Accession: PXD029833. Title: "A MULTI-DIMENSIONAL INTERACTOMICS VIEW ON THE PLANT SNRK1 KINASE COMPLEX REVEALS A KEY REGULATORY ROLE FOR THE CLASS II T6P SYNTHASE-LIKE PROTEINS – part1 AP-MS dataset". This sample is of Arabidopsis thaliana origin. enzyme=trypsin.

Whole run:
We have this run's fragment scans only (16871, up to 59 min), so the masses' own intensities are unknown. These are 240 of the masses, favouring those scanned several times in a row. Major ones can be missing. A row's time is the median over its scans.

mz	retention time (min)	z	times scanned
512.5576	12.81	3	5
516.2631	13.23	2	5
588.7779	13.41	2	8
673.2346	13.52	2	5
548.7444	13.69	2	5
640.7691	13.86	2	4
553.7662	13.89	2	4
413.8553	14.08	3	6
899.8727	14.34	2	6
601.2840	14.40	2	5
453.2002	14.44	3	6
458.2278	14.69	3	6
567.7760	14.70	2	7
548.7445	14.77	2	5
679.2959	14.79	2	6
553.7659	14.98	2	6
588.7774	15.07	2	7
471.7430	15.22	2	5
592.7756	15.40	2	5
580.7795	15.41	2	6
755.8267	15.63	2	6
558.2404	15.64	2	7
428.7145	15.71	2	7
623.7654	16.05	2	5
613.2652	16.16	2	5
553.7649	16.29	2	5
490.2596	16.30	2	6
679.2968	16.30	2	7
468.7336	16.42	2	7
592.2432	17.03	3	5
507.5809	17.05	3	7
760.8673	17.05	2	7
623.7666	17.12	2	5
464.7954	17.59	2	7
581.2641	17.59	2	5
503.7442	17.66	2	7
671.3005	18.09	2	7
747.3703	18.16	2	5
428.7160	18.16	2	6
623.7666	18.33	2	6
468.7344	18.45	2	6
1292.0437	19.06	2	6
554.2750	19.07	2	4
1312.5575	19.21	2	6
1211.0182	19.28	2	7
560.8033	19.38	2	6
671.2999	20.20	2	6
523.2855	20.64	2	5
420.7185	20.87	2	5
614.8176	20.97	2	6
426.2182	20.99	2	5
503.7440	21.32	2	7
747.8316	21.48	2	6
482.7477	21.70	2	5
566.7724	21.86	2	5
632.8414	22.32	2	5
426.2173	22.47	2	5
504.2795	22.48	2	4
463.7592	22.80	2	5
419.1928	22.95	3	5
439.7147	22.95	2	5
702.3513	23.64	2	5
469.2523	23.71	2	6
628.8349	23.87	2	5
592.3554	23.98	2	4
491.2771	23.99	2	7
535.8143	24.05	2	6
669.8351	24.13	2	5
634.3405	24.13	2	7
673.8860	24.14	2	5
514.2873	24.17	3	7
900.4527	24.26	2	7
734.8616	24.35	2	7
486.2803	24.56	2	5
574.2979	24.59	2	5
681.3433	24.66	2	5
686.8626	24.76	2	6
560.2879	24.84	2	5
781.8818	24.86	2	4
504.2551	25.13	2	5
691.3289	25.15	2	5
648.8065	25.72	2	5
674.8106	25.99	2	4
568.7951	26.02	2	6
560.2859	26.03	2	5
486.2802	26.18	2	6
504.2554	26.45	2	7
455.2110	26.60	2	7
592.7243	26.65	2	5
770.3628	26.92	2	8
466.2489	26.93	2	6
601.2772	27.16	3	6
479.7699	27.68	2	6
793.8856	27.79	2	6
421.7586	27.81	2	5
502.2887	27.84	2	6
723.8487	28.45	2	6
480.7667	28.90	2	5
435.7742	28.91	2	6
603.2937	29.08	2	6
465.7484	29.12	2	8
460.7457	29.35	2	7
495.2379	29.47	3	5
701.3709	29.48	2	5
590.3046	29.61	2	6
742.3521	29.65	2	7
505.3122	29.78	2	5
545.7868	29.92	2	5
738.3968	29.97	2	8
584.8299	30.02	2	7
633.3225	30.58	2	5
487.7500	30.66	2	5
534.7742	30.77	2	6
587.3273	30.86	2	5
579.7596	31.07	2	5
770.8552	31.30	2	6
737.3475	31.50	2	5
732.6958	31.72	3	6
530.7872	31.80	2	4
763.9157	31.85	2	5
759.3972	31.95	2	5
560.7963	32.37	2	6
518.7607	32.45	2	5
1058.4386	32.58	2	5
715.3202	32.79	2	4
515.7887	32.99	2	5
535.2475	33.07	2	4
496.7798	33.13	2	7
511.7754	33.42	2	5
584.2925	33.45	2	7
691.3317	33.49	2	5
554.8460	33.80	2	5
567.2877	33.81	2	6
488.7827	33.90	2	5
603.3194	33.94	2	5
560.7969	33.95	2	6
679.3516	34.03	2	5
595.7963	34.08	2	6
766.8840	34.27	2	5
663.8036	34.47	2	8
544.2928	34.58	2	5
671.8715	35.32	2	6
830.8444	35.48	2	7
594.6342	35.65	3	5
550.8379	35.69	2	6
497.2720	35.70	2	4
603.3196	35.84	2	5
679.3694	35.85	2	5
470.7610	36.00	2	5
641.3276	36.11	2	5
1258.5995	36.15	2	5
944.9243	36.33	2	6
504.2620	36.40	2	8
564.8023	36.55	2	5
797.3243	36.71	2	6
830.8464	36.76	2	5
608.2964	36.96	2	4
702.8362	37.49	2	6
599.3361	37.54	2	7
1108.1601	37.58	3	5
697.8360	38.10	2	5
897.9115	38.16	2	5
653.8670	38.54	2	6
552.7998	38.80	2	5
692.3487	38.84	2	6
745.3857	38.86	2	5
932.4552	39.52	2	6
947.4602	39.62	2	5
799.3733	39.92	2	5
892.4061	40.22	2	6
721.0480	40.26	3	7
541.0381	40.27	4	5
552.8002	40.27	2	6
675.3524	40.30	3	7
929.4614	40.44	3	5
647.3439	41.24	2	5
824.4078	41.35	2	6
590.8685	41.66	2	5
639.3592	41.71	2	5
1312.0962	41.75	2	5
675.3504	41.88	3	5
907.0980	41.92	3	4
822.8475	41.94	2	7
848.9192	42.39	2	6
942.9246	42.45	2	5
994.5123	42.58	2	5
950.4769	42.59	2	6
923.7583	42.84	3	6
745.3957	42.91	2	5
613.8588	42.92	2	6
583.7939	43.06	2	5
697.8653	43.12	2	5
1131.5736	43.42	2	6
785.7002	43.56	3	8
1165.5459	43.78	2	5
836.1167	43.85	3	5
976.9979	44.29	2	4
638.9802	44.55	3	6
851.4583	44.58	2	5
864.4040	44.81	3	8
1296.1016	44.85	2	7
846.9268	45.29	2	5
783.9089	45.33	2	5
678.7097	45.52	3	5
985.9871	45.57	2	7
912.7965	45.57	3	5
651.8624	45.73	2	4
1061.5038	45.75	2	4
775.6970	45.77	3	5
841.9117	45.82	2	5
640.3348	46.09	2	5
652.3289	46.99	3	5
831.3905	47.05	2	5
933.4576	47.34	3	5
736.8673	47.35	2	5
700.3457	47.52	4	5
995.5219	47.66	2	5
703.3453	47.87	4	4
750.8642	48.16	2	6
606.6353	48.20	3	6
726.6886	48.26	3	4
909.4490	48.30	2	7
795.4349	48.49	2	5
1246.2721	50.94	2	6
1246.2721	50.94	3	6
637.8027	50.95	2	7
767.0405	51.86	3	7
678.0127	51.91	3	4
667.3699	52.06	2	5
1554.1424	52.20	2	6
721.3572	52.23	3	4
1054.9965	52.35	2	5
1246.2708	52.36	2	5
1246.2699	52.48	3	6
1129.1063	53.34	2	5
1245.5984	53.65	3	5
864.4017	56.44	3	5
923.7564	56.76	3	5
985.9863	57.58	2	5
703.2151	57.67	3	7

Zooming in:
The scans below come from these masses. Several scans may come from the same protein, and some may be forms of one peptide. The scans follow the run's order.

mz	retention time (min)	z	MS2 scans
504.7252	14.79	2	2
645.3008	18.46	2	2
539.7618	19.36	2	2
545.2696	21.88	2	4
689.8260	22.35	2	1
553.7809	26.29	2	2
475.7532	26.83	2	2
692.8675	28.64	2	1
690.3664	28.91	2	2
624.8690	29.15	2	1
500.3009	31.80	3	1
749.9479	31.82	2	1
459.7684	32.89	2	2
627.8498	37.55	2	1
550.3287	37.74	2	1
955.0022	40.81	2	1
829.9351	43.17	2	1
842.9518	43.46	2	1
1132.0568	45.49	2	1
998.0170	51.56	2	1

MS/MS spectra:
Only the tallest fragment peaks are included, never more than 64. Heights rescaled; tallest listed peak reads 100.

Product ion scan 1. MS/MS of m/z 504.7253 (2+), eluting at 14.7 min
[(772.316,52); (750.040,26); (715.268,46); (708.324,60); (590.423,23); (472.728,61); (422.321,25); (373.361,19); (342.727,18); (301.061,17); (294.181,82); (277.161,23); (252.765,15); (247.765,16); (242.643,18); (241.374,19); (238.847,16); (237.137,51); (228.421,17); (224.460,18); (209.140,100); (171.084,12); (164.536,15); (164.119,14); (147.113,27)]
Assignments: y1 +K (147.11); y2 +F (294.18); y6 (772.32); b2 +HV (237.14); b6 (715.27); y6-CH4SO (708.32); a2 (209.14); parent-CH4SO^2 (472.73)
Possible sequences:
1) HVSEM[Oxidation]DFK	high
Source protein: Surfeit locus protein 6 (AN1_LOCUS21330, A0A654FYJ4)

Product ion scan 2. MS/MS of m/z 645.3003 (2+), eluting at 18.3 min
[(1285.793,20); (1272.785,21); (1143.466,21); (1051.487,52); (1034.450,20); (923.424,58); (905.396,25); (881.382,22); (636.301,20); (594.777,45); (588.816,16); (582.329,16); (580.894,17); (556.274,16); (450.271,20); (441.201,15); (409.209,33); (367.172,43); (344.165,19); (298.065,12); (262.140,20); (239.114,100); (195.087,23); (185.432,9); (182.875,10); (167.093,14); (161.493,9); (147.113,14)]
Assignments: y1 +K (147.11); y2 +D (262.14); y3 +F (409.21); y4 +F (556.27); y7 +HTE (923.42); y8 +Q (1051.49); y9^2 +H (594.78); b2 +TH (239.11); b3 +Q (367.17); b7 (881.38); b7^2 (441.20); y8-NH3 (1034.45); parent-H2O^2 (636.30)
Possible sequences:
1) THQHTEFFDK	very high
Source protein: Surfeit locus protein 6 (AN1_LOCUS21330, A0A654FYJ4)

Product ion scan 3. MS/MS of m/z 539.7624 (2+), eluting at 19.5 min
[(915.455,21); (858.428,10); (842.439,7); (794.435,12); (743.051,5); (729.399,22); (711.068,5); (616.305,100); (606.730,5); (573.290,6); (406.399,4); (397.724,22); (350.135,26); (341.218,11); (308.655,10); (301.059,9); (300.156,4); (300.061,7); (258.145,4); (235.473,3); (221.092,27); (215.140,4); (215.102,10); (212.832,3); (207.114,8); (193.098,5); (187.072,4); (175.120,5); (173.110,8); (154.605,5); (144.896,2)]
Assignments: y1 +R (175.12); y5 (616.31); y5^2 (308.66); y7 +EL (858.43); y8 +G (915.46); b2 +YG (221.09); b3 +E (350.14); a2 (193.10); internal-GE (187.07); internal-GEL (300.16)
Possible sequences:
1) YGELPENTR	very high
Source protein: Eukaryotic translation initiation factor 4C (MXH1.2, F4K1D3)

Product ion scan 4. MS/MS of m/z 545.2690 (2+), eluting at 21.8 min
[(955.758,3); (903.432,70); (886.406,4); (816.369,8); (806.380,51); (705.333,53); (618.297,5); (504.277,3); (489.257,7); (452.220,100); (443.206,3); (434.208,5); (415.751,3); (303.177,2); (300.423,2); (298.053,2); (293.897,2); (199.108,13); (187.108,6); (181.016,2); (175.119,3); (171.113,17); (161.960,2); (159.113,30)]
Assignments: y1 +R (175.12); y2 +Q (303.18); y3 +W (489.26); y4 +E (618.30); y5 +S (705.33); y6 +T (806.38); y7 +P (903.43); y7^2 (452.22); b2 +SV (187.11); y7-NH3 (886.41); a2 (159.11); internal-PT-CO (171.11); internal-PT (199.11)
Possible sequences:
1) SVPTSEWQR	very high

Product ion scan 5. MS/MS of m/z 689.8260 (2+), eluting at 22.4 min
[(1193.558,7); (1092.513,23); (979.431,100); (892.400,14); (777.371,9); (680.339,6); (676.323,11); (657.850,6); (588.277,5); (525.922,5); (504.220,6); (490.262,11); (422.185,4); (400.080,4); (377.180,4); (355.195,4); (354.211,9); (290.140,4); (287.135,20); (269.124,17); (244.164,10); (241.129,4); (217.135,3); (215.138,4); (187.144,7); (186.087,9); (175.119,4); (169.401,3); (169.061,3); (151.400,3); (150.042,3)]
Assignments: y1 +R (175.12); y2 +D (290.14); y3 +S (377.18); y4 +I (490.26); y6 +AD (676.32); y7 +T (777.37); y8 +D (892.40); y9 +S (979.43); y10 +I (1092.51); y11 +T (1193.56); b2 +AN (186.09); b3 +T (287.14); y11-H2O^2 (588.28); b2-NH3 (169.06); b3-H2O (269.12); internal-TI-CO (187.14); internal-TI (215.14)
Possible sequences:
1) ANTISDTADISDR	very high
Source protein: Putative rRNA methyltransferase (AT9943_LOCUS16665, A0A7G2F2G4)

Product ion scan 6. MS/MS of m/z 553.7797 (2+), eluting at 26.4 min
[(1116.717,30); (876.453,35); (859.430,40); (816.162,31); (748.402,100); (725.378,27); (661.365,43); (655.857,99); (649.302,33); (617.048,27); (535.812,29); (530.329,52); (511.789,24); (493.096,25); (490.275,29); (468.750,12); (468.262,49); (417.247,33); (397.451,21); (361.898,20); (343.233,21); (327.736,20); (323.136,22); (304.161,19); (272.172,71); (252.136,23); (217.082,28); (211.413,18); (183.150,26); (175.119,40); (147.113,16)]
Assignments: y1 +R (175.12); y2 +E (304.16); y3 +L (417.25); y4 +L (530.33); y5 +M (661.37); y6 +S (748.40); y7 +Q (876.45); y7-NH3 (859.43)
Possible sequences:
1) ETQSMLLER	very high
Source protein: Conserved oligomeric Golgi complex subunit 2 (COG2, F4JRR1)

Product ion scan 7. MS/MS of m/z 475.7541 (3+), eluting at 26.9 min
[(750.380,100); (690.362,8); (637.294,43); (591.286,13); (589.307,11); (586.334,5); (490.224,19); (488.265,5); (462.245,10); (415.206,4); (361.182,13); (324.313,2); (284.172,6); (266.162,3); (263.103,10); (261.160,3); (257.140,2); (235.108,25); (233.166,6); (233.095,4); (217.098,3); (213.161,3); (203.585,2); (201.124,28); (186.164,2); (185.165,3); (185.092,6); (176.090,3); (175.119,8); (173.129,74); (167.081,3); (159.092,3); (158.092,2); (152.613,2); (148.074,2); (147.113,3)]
Assignments: none
Possible sequences: not identified

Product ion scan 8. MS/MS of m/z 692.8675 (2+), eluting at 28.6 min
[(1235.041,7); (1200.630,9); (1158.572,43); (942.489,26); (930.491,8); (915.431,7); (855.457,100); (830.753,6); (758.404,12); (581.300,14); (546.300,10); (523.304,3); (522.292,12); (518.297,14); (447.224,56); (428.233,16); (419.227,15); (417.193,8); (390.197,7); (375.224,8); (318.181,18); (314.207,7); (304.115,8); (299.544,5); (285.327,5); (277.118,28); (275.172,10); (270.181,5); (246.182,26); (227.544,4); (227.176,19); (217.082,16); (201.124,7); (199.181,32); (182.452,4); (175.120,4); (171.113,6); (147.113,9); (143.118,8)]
Assignments: y1 +K (147.11); y2 +Q (275.17); y3 +D (390.20); y7 (758.40); y8 +P (855.46); y8^2 (428.23); y9 +S (942.49); y11 +SE (1158.57); b2 +LL (227.18); b3 +S (314.21); y8-H2O^2 (419.23); a2 (199.18); internal-LS (201.12); internal-SE (217.08); internal-SES (304.12)
Possible sequences:
1) LLSESPPASIDQK	very high
Source protein: Uncharacterized protein F12P21.4 (F12P21.4, Q9C756)

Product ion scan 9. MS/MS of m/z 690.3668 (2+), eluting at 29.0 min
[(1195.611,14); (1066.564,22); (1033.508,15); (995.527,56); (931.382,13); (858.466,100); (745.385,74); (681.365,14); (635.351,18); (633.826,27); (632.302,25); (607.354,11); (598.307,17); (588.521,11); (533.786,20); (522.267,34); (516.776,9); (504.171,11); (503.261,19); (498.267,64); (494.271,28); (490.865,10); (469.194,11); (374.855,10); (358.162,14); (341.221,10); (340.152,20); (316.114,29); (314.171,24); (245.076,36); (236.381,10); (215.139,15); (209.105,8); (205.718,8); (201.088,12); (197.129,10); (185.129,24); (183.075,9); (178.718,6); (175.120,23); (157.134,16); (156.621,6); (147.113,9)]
Assignments: y1 +R (175.12); y4 +QAE (503.26); y5 +E (632.30); y6 +L (745.39); y7 +L (858.47); y8 +H (995.53); y8^2 (498.27); y9 +A (1066.56); y9^2 (533.79); y10 +E (1195.61); y10^2 (598.31); y11^2 +A (633.83); b2 +IA (185.13); b3 +E (314.17); b5 +AH (522.27); b6 +L (635.35); b9-H2O^2 (494.27); a2 (157.13); a6 (607.35); parent-H2O^2 (681.37); internal-AE-H2O (183.08); internal-AE (201.09); internal-AH (209.11)
Possible sequences:
1) IAEAHLLEQAER	very high
Source protein: Ribonuclease TUDOR 1 (TSN1, Q8VZG7)

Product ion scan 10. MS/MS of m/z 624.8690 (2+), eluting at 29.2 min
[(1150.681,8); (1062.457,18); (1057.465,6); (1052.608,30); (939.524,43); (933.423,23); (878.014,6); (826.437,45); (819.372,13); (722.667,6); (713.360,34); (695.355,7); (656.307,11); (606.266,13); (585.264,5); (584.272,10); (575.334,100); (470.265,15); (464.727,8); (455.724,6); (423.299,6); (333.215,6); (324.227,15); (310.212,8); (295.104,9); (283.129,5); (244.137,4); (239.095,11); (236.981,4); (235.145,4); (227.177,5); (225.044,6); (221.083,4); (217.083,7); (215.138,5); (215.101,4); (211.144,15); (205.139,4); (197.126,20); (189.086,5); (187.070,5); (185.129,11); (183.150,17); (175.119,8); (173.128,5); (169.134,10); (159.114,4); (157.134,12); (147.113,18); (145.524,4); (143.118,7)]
Assignments: y1 +K (147.11); y3 +SV (333.22); y6 +HNE (713.36); y7 +L (826.44); y8 +I (939.52); y8^2 (470.27); y9 +I (1052.61); y10^2 +P (575.33); b2 +VP (197.13); b3 +I (310.21); b4 +I (423.30); a2 (169.13); internal-PI-CO (183.15); internal-ES-CO (189.09); internal-PI (211.14); internal-ES (217.08); internal-II (227.18); internal-PII (324.23)
Possible sequences:
1) VPIILHNESVK	very high
Source protein: 2,3-bisphosphoglycerate-dependent phosphoglycerate mutase 2 (gpmA2, F4I8M8)

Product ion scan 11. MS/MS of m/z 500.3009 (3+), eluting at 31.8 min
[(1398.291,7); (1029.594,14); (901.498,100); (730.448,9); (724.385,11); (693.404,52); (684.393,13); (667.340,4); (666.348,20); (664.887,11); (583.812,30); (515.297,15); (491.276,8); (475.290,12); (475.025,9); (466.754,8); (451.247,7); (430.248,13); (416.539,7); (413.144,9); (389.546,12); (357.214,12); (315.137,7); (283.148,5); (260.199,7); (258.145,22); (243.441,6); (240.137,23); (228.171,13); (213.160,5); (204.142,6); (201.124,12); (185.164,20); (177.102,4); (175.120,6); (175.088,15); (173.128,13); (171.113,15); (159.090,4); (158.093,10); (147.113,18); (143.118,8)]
Assignments: y1 +K (147.11); y2 +L (260.20); y4 +SQ (475.29); y8 (901.50); y9 +K (1029.59); y9^2 (515.30); y12^2 +SLV (664.89); y13^2 +G (693.40); b2 +LG (171.11); b3 +S (258.15); y13-H2O^2 (684.39); b3-H2O (240.14); a2 (143.12); internal-SL-CO (173.13); internal-LV-CO (185.16); internal-SL (201.12); internal-LV (213.16); internal-VK (228.17); internal-GSLV (357.21)
Possible sequences:
1) LGSLVKPETVSQLK	very high
Source protein: Protein MOR1 (MOR1, Q94FN2)

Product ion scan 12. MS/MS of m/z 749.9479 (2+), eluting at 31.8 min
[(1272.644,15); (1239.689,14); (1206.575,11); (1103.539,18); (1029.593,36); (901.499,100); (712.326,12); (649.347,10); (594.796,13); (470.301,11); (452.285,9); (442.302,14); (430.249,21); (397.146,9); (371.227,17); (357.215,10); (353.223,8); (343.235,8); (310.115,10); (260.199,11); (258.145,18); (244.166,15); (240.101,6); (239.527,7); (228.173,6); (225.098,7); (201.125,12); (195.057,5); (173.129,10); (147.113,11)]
The same neutral mass as scan 11, in a different charge state and at about the same time. Shared peaks include that scan's b3, y1, y2, y8 and y9.
Assignments: y1 +K (147.11); y2 +L (260.20); y8 (901.50); y9 +K (1029.59); b3 +LGS (258.15); b4 +L (371.23); b5 +V (470.30); b12 (1239.69); b4-H2O (353.22); b5-H2O (452.29); a4 (343.24); a5 (442.30); internal-SL-CO (173.13); internal-SL (201.13); internal-VK (228.17); internal-GSLV (357.22)
Possible sequences:
1) LGSLVKPETVSQLK	high
Source protein: Protein MOR1 (MOR1, Q94FN2)

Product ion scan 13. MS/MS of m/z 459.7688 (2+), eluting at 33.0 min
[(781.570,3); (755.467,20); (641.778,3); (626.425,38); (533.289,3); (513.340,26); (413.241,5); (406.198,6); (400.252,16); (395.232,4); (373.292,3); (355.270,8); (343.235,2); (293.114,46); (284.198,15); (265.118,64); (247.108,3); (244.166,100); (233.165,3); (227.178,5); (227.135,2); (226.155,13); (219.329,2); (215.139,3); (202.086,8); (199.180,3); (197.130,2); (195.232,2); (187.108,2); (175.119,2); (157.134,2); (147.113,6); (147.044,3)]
Assignments: y1 +K (147.11); y2 +P (244.17); y3 +V (343.24); y4 +G (400.25); y5 +L (513.34); y6 +I (626.43); y7 +E (755.47); b2 +YE (293.11); b3 +I (406.20); y2-H2O (226.16); a2 (265.12); internal-VP (197.13); internal-IL-CO (199.18); internal-IL (227.18); internal-ILG (284.20); internal-EILG (413.24)
Possible sequences:
1) YEILGVPK	very high
Source protein: Chaperone protein dnaJ 3 (ATJ3, Q94AW8) (or a close relative)

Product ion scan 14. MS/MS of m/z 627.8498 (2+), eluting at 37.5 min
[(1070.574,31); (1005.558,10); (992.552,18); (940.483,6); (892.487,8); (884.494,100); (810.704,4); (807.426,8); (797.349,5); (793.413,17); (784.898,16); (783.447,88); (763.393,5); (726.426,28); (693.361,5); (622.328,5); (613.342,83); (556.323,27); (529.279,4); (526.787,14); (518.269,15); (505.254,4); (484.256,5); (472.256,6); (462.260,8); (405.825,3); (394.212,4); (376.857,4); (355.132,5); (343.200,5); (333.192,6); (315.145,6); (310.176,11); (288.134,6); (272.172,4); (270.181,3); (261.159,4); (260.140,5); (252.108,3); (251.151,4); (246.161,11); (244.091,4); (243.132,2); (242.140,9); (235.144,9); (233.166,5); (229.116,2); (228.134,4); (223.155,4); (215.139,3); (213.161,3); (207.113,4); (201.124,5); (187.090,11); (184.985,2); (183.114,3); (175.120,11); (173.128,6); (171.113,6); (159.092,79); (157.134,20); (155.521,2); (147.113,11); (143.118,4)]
Assignments: y1 +R (175.12); y5 (556.32); y6 +G (613.34); y7 +L (726.43); y8 +G (783.45); y9 +T (884.49); y10 +W (1070.57); b4 (472.26); b5 +G (529.28); y10-H2O^2 (526.79); a2 (157.13); internal-GL-CO (143.12); internal-GL (171.11); internal-GLG (228.13); internal-WT-CO (260.14); internal-WT (288.13); imm(W) (159.09)
Possible sequences:
1) ALWTGLGPNVAR	very high
Source protein: Mitochondrial uncoupling protein 1 (PUMP1, O81845)

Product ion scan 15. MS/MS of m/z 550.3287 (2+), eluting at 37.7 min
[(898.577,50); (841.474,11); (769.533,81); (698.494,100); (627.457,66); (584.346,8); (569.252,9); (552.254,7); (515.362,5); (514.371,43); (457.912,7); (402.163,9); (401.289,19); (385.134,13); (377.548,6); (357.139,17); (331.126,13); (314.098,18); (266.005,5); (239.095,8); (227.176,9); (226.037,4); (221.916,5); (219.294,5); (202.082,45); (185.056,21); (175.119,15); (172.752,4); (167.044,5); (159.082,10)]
Assignments: y1 +R (175.12); y3 +LI (401.29); y4 +I (514.37); y5 +L (627.46); y6 +A (698.49); y7 +A (769.53); y8 +E (898.58); b2 +SN (202.08); b3 +E (331.13); b4 +A (402.16); b2-NH3 (185.06); b3-NH3 (314.10); b4-NH3 (385.13); b6-NH3 (569.25); internal-LI (227.18)
Possible sequences:
1) SNEAALILIR	very high
Source protein: 2,3-bisphosphoglycerate-dependent phosphoglycerate mutase 2 (gpmA2, F4I8M8) (or a close relative)

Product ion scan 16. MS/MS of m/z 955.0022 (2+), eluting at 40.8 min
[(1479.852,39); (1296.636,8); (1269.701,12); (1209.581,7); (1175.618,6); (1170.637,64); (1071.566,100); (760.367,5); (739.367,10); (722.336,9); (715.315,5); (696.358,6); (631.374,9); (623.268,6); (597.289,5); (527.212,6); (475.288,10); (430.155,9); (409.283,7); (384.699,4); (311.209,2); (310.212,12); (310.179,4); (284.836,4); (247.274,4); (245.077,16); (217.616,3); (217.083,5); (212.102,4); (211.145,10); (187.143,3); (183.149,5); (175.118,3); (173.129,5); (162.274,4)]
Assignments: y4 (475.29); y6 +GV (631.37); y10 (1071.57); y11 +V (1170.64); y12 +V (1269.70); y14 +PL (1479.85); b2 +DE (245.08); b4 +AN (430.16); b5 +P (527.21); b7 +LV (739.37); b6-NH3 (623.27); b7-NH3 (722.34); a2 (217.08); internal-PL-CO (183.15); internal-PL (211.15); internal-NP (212.10); internal-PLV (310.21); internal-PLVV (409.28); internal-PLDDGV (597.29)
Possible sequences:
1) DEANPLVVPLDDGVVQTK	high
Source protein: Putative rRNA methyltransferase (AT9943_LOCUS16665, A0A7G2F2G4)

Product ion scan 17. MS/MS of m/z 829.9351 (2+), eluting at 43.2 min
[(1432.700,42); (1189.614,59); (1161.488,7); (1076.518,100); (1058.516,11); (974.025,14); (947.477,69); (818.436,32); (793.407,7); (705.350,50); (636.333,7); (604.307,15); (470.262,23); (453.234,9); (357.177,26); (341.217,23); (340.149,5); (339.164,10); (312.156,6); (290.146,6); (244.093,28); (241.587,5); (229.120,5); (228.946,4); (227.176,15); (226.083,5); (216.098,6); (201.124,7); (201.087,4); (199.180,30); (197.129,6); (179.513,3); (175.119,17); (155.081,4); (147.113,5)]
Assignments: y1 +R (175.12); y2 +D (290.15); y5 +NTV (604.31); y6 +T (705.35); y7 +L (818.44); y8 +E (947.48); y9 +E (1076.52); y10 +L (1189.61); y12 +NE (1432.70); b2 +LL (227.18); b3 +N (341.22); b4 +E (470.26); y9-H2O (1058.52); b4-NH3 (453.23); a2 (199.18); internal-TV (201.12); internal-TN (216.10); internal-NE-H2O (226.08); internal-NE (244.09); internal-LNE-H2O (339.16); internal-LNE (357.18)
Possible sequences:
1) LLNELEELTNTVDR	very high
Source protein: Putative rRNA methyltransferase (AT9943_LOCUS16665, A0A7G2F2G4)

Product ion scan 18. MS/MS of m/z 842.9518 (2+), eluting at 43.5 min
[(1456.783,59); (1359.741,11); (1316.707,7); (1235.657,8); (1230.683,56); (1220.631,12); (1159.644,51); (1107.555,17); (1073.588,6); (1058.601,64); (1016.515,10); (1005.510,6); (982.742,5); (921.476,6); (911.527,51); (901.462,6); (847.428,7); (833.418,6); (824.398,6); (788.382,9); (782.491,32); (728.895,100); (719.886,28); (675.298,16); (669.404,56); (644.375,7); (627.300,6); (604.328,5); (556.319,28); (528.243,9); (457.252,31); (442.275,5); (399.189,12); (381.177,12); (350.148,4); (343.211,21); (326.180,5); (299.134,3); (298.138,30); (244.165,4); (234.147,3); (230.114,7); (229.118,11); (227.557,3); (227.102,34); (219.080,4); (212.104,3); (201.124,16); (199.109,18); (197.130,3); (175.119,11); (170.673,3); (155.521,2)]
Assignments: y1 +R (175.12); y3 +PA (343.21); y4 +N (457.25); y5 +V (556.32); y6 +L (669.40); y7 +I (782.49); y8 +E (911.53); y9 +F (1058.60); y10 +T (1159.64); y11 +A (1230.68); y12 +E (1359.74); y13 +P (1456.78); y13^2 (728.90); b2 +VE (229.12); b6 (627.30); y3-NH3 (326.18); y13-H2O^2 (719.89); a2 (201.12); internal-EP-CO (199.11); internal-NP (212.10); internal-EP (227.10); internal-PEA (298.14); internal-PEAT (399.19); internal-PEATFE (675.30)
Possible sequences:
1) VEPEATFEILVNPAR	very high
Source protein: 26S proteasome non-ATPase regulatory subunit 1 homolog B (RPN2B, Q9MAT0)

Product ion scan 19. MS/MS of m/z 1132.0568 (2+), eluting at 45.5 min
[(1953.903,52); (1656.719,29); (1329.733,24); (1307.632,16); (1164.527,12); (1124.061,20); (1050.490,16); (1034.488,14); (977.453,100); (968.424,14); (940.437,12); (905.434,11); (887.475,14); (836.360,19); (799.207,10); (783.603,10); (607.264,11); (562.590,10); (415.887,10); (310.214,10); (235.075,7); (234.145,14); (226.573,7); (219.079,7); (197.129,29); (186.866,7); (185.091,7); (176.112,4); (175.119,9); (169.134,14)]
Assignments: y2 +SK (234.15); y5 +DEE (607.26); y7 +TQ (836.36); y9 +TL (1050.49); y10 +N (1164.53); y14 (1656.72); y17 +PSL (1953.90); y17^2 (977.45); b2 +VP (197.13); b3 +L (310.21); a2 (169.13); internal-PS (185.09)
Possible sequences:
1) VPLPSLEEAYNTLTQDEESK	high
Source protein: Retroelement pol polyprotein-like (Q9FIC5)

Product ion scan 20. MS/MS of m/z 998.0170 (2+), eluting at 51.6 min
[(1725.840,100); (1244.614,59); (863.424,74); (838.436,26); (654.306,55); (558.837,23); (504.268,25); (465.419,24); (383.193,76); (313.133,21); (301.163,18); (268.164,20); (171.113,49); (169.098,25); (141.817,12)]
Assignments: y6 (654.31); y8 +AL (838.44); y11 +MFQ (1244.61); y16 (1725.84); y16^2 (863.42); b2 +AV (171.11); internal-PA (169.10); internal-VPA (268.16); internal-PAVD (383.19)
Possible sequences:
1) AVVPAVDVMFQALSEFGSK	high
Source protein: Protein MOR1 (MOR1, Q94FN2)

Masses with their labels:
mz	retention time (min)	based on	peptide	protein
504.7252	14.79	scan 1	HVSEM[Oxidation]DFK	Surfeit locus protein 6 (A0A654FYJ4)
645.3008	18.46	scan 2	THQHTEFFDK	Surfeit locus protein 6 (A0A654FYJ4)
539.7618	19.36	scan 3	YGELPENTR	MXH1.2
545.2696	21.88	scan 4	SVPTSEWQR	-
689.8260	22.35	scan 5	ANTISDTADISDR	Putative rRNA methyltransferase (A0A7G2F2G4)
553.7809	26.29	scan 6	ETQSMLLER	COG2
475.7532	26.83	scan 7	unknown	-
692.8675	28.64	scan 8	LLSESPPASIDQK	F12P21.4
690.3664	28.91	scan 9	IAEAHLLEQAER	TSN1
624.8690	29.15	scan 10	VPIILHNESVK	gpmA2
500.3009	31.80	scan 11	LGSLVKPETVSQLK	MOR1
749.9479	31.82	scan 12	LGSLVKPETVSQLK	MOR1
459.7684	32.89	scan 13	YEILGVPK	ATJ3 (or a close relative)
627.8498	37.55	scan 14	ALWTGLGPNVAR	PUMP1
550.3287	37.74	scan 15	SNEAALILIR	gpmA2 (or a close relative)
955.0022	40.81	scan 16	DEANPLVVPLDDGVVQTK	Putative rRNA methyltransferase (A0A7G2F2G4)
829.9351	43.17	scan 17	LLNELEELTNTVDR	Putative rRNA methyltransferase (A0A7G2F2G4)
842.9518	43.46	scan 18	VEPEATFEILVNPAR	RPN2B
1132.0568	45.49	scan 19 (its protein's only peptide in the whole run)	VPLPSLEEAYNTLTQDEESK	Retroelement pol polyprotein-like (Q9FIC5) (rests on one peptide)
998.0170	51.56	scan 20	AVVPAVDVMFQALSEFGSK	MOR1

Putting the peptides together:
- Scans 1 and 2: 2 peptides of Surfeit locus protein 6 (AN1_LOCUS21330, A0A654FYJ4). These scans cover residues 16-33 of its 386 residues.
- Scans 5, 16 and 17: 3 peptides of Putative rRNA methyltransferase (AT9943_LOCUS16665, A0A7G2F2G4). These scans cover residues 370-383, 535-552 and 743-755 of its 1516 residues.
- Scans 10 and 15: 2 peptides of 2,3-bisphosphoglycerate-dependent phosphoglycerate mutase 2 (gpmA2, F4I8M8). These scans cover residues 76-85 and 152-162 of its 332 residues. 1 of the peptides could also come from a close relative.
- Scans 11, 12 and 20: 2 peptides of Protein MOR1 (MOR1, Q94FN2). These scans cover residues 145-163 and 599-612 of its 1978 residues.